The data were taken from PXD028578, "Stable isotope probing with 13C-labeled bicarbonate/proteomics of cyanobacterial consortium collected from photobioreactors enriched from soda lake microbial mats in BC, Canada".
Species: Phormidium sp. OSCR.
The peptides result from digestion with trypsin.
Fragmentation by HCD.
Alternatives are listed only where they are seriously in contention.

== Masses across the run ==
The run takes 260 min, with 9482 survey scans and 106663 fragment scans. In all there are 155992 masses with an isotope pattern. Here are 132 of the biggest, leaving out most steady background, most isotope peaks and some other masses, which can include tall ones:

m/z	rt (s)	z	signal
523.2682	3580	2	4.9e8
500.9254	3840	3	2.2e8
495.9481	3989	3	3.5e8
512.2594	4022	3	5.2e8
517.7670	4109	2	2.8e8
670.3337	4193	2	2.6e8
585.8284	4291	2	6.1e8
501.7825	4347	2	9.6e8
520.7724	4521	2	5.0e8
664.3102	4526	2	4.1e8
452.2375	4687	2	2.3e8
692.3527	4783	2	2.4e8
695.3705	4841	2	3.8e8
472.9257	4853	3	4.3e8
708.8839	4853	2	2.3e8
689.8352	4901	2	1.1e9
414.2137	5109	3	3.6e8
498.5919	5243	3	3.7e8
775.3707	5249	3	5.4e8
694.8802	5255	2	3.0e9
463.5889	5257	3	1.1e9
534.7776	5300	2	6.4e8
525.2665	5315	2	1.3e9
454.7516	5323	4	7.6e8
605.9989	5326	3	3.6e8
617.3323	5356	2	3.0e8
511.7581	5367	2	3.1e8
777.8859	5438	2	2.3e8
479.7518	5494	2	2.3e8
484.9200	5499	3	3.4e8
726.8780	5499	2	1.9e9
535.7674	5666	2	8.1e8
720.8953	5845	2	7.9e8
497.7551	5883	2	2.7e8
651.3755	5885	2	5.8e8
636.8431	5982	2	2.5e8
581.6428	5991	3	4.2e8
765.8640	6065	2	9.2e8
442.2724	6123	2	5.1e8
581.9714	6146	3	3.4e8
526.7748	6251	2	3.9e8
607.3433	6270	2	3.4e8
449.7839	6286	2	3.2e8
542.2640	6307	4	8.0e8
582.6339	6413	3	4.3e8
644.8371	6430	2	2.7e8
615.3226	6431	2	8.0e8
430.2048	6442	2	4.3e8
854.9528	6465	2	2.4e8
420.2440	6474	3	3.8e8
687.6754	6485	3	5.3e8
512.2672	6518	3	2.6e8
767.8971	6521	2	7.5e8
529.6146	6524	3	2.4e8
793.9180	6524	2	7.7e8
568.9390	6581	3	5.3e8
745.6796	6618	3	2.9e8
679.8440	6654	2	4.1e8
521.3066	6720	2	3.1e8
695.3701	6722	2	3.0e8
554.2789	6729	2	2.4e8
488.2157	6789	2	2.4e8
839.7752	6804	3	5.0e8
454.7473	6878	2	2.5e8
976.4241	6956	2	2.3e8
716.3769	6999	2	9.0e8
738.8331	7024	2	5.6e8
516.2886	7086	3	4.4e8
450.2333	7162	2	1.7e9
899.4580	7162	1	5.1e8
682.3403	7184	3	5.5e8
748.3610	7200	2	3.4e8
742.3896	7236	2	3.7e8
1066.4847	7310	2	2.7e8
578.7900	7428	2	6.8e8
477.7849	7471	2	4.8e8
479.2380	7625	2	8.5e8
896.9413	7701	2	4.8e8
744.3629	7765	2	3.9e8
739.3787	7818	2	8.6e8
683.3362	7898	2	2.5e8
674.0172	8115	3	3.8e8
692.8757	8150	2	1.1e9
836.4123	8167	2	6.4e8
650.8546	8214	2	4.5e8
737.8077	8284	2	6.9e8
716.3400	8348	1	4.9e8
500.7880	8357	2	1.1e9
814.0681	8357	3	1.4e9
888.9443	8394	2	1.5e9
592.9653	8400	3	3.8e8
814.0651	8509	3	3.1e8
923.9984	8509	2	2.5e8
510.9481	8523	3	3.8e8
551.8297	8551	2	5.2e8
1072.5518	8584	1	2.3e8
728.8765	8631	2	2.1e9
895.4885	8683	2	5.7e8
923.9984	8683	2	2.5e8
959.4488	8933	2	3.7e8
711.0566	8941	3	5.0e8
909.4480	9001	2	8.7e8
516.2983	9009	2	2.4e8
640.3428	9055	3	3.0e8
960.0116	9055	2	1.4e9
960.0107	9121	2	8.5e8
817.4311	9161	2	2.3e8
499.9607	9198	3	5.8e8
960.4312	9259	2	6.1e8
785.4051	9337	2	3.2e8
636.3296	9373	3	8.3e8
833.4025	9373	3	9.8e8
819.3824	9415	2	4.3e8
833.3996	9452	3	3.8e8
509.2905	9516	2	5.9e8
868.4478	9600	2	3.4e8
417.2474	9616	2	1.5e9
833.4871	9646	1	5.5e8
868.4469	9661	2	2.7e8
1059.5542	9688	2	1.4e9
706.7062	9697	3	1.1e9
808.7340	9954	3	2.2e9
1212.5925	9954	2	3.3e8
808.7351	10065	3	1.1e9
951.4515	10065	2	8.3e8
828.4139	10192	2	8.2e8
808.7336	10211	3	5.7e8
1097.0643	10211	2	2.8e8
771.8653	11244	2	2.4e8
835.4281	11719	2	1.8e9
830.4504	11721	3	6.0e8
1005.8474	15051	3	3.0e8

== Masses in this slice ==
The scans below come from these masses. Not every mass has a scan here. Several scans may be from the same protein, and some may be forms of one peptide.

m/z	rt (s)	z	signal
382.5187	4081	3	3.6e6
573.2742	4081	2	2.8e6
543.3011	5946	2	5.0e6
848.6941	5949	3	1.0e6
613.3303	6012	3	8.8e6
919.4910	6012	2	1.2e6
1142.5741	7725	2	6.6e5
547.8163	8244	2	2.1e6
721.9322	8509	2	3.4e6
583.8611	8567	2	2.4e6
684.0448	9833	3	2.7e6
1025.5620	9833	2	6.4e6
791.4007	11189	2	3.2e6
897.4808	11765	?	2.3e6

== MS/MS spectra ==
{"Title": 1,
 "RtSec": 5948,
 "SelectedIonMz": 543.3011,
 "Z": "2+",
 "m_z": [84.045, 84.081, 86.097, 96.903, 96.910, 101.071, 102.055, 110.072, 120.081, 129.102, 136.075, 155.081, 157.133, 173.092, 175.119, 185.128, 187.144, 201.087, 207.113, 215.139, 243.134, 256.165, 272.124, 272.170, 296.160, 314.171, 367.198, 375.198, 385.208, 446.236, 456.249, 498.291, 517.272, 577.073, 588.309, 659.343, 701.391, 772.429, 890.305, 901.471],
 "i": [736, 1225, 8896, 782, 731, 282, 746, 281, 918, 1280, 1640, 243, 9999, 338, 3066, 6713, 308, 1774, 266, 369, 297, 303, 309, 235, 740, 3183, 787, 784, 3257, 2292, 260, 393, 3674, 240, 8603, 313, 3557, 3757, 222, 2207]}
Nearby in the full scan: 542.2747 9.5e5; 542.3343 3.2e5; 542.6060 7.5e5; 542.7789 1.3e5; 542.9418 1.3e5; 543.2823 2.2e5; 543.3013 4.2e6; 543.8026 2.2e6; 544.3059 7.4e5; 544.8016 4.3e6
Putative peptide: ALEAIAAAAER (99%)
Ion assignments:
84.05,imm E-H2O
86.10,imm L/I
102.06,imm E
157.13,a2
173.09,internal-EA-CO
175.12,y1
185.13,b2
201.09,internal-EA
215.14,internal-LE-CO
243.13,internal-LE
256.17,internal-AIA
272.12,internal-AAE
296.16,b3-H2O
314.17,b3
367.20,b4-H2O
375.20,y3
385.21,b4
446.24,y4
498.29,b5
517.27,y5
588.31,y6
701.39,y7
772.43,y8
901.47,y9

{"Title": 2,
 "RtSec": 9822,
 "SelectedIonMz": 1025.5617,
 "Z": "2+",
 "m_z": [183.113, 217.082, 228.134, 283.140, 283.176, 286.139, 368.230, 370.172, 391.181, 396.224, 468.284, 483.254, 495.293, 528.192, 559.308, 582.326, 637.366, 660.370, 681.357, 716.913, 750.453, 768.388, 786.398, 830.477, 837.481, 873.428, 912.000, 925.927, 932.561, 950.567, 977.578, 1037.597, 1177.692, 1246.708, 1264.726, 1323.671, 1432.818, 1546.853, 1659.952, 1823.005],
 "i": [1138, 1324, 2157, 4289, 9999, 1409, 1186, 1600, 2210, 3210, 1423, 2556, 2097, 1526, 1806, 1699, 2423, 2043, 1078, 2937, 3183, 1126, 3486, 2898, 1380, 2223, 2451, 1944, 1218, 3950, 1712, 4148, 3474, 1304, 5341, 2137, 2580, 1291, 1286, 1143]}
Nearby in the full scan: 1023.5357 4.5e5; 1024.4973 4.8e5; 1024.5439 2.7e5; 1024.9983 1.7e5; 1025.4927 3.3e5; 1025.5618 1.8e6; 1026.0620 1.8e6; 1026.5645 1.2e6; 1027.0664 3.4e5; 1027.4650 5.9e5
Putative peptide: GAVPGKPGTVLSISPANIVGQ[Deamidated]S (85%)
Ion assignments:
217.08,y2-H2O
228.13,b3
283.14,internal-PAN
283.18,internal-PGK
286.14,internal-VGQ[Deamidated]
370.17,internal-SPAN
391.18,y4
396.22,internal-PANI
468.28,internal-PGTVL
495.29,internal-PANIV
716.91,b16²⁺
768.39,y8-H2O
786.40,y8
830.48,b18²⁺
873.43,y9
912.00,y19²⁺
977.58,b11
1177.69,b13
1246.71,b14-H2O
1264.73,b14
1432.82,b16
1546.85,b17
1659.95,b18
1823.01,y19

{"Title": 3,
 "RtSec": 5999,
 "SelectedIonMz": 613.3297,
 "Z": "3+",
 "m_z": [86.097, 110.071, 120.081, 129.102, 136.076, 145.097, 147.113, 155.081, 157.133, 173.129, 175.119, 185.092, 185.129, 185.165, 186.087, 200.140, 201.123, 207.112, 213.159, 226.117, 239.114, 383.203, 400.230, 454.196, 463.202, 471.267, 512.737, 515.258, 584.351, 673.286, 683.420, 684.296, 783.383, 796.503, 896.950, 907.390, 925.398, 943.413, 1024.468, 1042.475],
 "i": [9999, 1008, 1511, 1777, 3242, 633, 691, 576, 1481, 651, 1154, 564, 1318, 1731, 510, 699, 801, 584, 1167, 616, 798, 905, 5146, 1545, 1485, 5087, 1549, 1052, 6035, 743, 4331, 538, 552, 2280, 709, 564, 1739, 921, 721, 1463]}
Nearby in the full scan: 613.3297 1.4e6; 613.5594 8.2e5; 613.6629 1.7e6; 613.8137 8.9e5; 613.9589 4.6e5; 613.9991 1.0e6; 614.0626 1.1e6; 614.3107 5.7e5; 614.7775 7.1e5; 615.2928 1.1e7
Putative peptide: THTTQDGTTVIVLAPAGR (99%)
Ion assignments:
86.10,imm L/I
110.07,imm H
157.13,internal-LA-CO
173.13,internal-TV-CO
175.12,y1
185.13,internal-LA
185.17,internal-VI-CO
201.12,internal-TV
213.16,internal-VI
226.12,internal-PAG
239.11,b2
383.20,y4-NH3
400.23,y4
463.20,b9-H2O²⁺
471.27,y5
512.74,b10-H2O²⁺
584.35,y6
683.42,y7
684.30,b6
796.50,y8
925.40,b9-H2O
943.41,b9
1024.47,b10-H2O
1042.48,b10

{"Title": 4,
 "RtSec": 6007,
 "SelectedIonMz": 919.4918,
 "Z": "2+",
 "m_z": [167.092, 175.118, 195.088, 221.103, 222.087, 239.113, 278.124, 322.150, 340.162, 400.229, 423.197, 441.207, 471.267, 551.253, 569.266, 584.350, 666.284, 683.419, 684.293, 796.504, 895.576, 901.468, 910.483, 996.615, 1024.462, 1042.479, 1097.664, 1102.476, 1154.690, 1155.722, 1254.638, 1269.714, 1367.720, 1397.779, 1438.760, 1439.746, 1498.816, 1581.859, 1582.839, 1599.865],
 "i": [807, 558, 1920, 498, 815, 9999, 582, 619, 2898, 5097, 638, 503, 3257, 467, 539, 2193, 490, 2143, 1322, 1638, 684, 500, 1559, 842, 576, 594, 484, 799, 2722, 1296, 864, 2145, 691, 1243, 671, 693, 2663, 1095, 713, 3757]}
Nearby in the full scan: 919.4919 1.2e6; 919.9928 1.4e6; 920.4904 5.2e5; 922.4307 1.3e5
Same neutral mass as scan 3, at another charge and at about the same time. Recurring here: scan 3's b6, b10, y1, y4, y5, y6, y7 and y8.
Putative peptide: THTTQDGTTVIVLAPAGR (99%)
Ion assignments:
175.12,y1
221.10,b2-H2O
239.11,b2
322.15,b3-H2O
340.16,b3
400.23,y4
423.20,b4-H2O
441.21,b4
471.27,y5
551.25,b5-H2O
569.27,b5
584.35,y6
666.28,b6-H2O
683.42,y7
684.29,b6
796.50,y8
895.58,y9
910.48,precursor-H2O²⁺
996.62,y10
1024.46,b10-H2O
1042.48,b10
1097.66,y11
1154.69,y12
1254.64,b12
1269.71,y13
1367.72,b13
1397.78,y14
1438.76,b14
1498.82,y15
1581.86,y16-H2O
1582.84,y16-NH3
1599.87,y16

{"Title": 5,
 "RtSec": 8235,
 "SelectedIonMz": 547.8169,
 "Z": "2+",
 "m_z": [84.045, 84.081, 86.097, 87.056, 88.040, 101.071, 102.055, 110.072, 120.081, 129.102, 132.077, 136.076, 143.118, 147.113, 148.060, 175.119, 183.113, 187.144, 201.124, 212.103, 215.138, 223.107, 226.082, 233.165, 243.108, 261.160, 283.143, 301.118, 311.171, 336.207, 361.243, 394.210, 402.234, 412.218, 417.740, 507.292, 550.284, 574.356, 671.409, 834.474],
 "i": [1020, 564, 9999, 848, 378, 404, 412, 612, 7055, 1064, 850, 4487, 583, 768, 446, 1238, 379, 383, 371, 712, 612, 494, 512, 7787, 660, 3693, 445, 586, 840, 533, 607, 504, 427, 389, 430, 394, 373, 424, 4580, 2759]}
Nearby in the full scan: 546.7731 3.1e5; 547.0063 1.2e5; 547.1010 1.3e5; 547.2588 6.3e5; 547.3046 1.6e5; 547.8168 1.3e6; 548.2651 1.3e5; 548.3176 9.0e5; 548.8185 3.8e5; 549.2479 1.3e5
Putative peptide: LFYPNVTLK (98%)
Ion assignments:
84.08,imm K-NH3
86.10,imm L/I
87.06,imm N
120.08,imm F
129.10,y1-H2O
136.08,imm Y
147.11,y1
183.11,internal-VT-H2O
187.14,internal-TL-CO
201.12,internal-VT
212.10,internal-PN
215.14,internal-TL
233.17,a2
261.16,b2
311.17,internal-PNV
336.21,y6²⁺
361.24,y3
412.22,internal-PNVT
417.74,y7²⁺
574.36,y5
671.41,y6
834.47,y7

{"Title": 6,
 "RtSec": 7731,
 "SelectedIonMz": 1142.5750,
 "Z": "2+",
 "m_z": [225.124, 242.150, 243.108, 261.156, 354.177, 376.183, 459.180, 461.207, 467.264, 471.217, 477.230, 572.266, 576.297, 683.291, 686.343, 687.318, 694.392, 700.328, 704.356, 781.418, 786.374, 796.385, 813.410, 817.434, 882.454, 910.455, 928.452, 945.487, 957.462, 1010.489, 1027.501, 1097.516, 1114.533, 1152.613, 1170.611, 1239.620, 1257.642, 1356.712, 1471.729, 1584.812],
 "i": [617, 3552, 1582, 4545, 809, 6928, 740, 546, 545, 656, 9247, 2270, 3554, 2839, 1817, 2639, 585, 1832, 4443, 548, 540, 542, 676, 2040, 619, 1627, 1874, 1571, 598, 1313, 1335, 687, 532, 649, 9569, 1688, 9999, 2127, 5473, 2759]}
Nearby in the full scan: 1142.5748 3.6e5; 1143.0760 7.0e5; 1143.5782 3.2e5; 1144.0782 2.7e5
Putative peptide: LQTDNQLDVSPQQIQVTN[Deamidated]GGK (99%)
Ion assignments:
225.12,b2-NH3
242.15,b2
243.11,internal-NQ
261.16,y3
354.18,internal-PQQ
376.18,y4
459.18,internal-QTDN
467.26,internal-PQQI
471.22,internal-DNQL
477.23,y5
572.27,b5
576.30,y6
683.29,b6-NH3
686.34,y7-H2O
694.39,internal-PQQIQV
700.33,b6
704.36,y7
796.39,b7-NH3
813.41,b7
817.43,y8
945.49,y9
1010.49,b9-NH3
1027.50,b9
1097.52,b10-NH3
1114.53,b10
1152.61,y11-H2O
1170.61,y11
1239.62,y12-H2O
1257.64,y12
1356.71,y13
1471.73,y14
1584.81,y15

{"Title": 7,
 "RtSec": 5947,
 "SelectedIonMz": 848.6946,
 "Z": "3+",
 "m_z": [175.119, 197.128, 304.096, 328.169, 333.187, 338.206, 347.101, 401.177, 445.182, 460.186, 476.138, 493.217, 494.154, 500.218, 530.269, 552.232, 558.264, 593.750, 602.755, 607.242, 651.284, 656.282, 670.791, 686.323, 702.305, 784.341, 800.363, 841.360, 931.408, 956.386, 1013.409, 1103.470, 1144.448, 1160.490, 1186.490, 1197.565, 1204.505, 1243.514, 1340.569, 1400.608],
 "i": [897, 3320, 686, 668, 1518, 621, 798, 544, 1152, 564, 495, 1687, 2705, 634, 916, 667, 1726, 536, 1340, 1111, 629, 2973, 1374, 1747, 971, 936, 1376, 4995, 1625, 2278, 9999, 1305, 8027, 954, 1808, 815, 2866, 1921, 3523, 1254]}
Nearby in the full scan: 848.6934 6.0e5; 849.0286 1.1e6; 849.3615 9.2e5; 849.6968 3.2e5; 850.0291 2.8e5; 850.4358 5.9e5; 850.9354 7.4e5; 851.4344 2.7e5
Putative peptide: YSGHIQNMGDTPVMGDGQYC[Carbamidomethyl]GTR (99%)
Ion assignments:
175.12,y1
197.13,internal-PV
304.10,internal-MGD
328.17,internal-PVM
333.19,y3
445.18,b4
493.22,y4
500.22,internal-PVMGD
530.27,a5
552.23,b10²⁺
558.26,b5
593.75,b11-H2O²⁺
602.76,b11²⁺
651.28,b12²⁺
656.28,y5
670.79,y12²⁺
686.32,b6
784.34,y6
800.36,b7
841.36,y7
931.41,b8
956.39,y8
1013.41,y9
1144.45,y10
1186.49,b11-H2O
1204.51,b11
1243.51,y11
1340.57,y12

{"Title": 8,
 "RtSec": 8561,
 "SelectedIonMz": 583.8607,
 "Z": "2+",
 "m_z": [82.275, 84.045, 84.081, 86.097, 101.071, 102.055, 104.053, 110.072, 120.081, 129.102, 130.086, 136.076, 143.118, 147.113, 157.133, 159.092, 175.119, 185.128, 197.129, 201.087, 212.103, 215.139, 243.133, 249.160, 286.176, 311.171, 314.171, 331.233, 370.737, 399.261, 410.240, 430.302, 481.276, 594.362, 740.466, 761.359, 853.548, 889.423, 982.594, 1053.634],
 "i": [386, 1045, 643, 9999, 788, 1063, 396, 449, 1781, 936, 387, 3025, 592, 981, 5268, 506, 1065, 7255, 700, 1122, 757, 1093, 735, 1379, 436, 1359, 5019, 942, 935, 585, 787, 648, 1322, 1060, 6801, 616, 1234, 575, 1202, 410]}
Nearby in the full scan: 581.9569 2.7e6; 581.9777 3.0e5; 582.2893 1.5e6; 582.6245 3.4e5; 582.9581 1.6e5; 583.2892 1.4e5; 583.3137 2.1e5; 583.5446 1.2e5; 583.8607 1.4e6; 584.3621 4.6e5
Putative peptide: LAELPNVVAIK (99%)
Ion assignments:
84.05,imm E-H2O
84.08,imm K-NH3
86.10,imm L/I
102.06,imm E
129.10,y1-H2O
130.09,y1-NH3
147.11,y1
157.13,a2
185.13,b2
201.09,internal-AE
212.10,internal-PN
215.14,internal-EL-CO
243.13,internal-EL
286.18,a3
311.17,internal-PNV
314.17,b3
331.23,y3
370.74,y7²⁺
410.24,internal-PNVV
430.30,y4
481.28,internal-PNVVA
594.36,internal-PNVVAI
740.47,y7
853.55,y8
982.59,y9
1053.63,y10

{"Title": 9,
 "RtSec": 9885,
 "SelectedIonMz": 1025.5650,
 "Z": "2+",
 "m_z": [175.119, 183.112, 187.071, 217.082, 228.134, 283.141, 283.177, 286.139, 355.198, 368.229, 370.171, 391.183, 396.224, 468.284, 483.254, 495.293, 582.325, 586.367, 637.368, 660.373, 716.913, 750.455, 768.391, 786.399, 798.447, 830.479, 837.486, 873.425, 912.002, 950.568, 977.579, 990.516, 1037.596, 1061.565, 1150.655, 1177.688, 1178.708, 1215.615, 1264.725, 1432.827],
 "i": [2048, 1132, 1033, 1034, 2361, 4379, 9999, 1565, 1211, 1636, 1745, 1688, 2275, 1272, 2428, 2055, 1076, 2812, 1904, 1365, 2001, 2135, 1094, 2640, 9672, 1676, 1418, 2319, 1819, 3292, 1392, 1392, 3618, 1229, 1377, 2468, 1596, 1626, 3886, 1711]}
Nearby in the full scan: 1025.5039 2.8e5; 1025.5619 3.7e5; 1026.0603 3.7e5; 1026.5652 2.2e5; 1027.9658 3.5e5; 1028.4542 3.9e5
The same precursor as scan 2. Recurring here: that scan's b14, b16, b16²⁺, b18²⁺, y4, y8, y9 and y19²⁺.
Putative peptide: GAVPGKPGTVLSISPANIVGQ[Deamidated]S (85%)
Ion assignments:
217.08,y2-H2O
228.13,b3
283.14,internal-PAN
283.18,internal-PGK
286.14,internal-VGQ[Deamidated]
355.20,internal-PGTV
370.17,internal-SPAN
391.18,y4
396.22,internal-PANI
468.28,internal-PGTVL
495.29,internal-PANIV
716.91,b16²⁺
768.39,y8-H2O
786.40,y8
830.48,b18²⁺
873.43,y9
912.00,y19²⁺
977.58,b11
1177.69,b13
1264.73,b14
1432.83,b16

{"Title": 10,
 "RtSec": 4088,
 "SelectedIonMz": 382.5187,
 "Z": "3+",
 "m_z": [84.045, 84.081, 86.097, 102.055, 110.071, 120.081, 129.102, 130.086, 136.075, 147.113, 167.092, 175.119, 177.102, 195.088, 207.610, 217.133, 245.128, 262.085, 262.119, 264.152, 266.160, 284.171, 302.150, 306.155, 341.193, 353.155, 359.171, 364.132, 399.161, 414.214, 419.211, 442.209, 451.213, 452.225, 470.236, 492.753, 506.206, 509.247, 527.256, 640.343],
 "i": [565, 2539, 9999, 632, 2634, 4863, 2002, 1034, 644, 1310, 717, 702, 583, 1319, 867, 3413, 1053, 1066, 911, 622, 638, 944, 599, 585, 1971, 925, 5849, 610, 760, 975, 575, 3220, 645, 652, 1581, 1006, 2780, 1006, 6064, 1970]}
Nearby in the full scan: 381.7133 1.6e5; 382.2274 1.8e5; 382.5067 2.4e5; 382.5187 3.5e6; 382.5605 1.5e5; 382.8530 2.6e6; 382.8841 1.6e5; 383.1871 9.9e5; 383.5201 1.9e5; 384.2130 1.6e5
Putative peptide: PFGGM[Oxidation]LGEGHK (99%)
Ion assignments:
84.05,imm E-H2O
84.08,imm K-NH3
86.10,imm L/I
102.06,imm E
110.07,imm H
120.08,imm F
129.10,y1-H2O
130.09,y1-NH3
147.11,y1
167.09,internal-GH-CO
195.09,internal-GH
217.13,a2
245.13,b2
262.09,internal-GGM[Oxidation]
262.12,internal-FGG
266.16,y2-H2O
284.17,y2
302.15,b3
341.19,y3
359.17,b4
419.21,y9-CH4SO²⁺
442.21,y9-H2O²⁺
451.21,y9²⁺
452.23,y4-H2O
470.24,y4
506.21,b5
509.25,y5-H2O
527.26,y5
640.34,y6

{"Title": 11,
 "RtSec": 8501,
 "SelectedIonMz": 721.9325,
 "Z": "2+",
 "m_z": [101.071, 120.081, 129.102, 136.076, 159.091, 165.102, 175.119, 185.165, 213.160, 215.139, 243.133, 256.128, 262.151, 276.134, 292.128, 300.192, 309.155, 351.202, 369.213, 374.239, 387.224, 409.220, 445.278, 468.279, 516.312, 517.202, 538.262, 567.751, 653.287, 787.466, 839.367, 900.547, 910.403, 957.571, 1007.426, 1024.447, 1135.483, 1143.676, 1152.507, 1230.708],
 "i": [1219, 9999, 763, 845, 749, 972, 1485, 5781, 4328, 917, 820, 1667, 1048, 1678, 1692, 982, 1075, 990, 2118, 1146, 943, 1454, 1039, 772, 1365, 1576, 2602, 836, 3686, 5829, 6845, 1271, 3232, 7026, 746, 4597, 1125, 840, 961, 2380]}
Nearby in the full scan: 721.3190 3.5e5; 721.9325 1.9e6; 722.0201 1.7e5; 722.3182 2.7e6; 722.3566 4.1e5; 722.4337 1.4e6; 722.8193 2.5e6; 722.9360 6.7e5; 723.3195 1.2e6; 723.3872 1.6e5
Putative peptide: LVSSVGIGTIAAGVAK (99%)
Ion assignments:
129.10,y1-H2O
185.17,a2
213.16,b2
215.14,internal-TI
300.19,b3
369.21,b4-H2O
374.24,y4
387.22,b4
445.28,y5
468.28,b5-H2O
516.31,y6
787.47,y9
900.55,y10
957.57,y11
1143.68,y13
1230.71,y14

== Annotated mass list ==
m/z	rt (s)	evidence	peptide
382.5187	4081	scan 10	PFGGM[Oxidation]LGEGHK
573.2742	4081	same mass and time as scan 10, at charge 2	PFGGM[Oxidation]LGEGHK
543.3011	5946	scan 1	ALEAIAAAAER
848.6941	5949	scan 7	YSGHIQNMGDTPVMGDGQYC[Carbamidomethyl]GTR
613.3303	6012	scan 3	THTTQDGTTVIVLAPAGR
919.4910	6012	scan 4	THTTQDGTTVIVLAPAGR
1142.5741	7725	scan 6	LQTDNQLDVSPQQIQVTN[Deamidated]GGK
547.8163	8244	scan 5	LFYPNVTLK
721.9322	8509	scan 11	LVSSVGIGTIAAGVAK
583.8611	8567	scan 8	LAELPNVVAIK
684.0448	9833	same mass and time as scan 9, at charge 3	GAVPGKPGTVLSISPANIVGQ[Deamidated]S
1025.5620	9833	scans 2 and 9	GAVPGKPGTVLSISPANIVGQ[Deamidated]S
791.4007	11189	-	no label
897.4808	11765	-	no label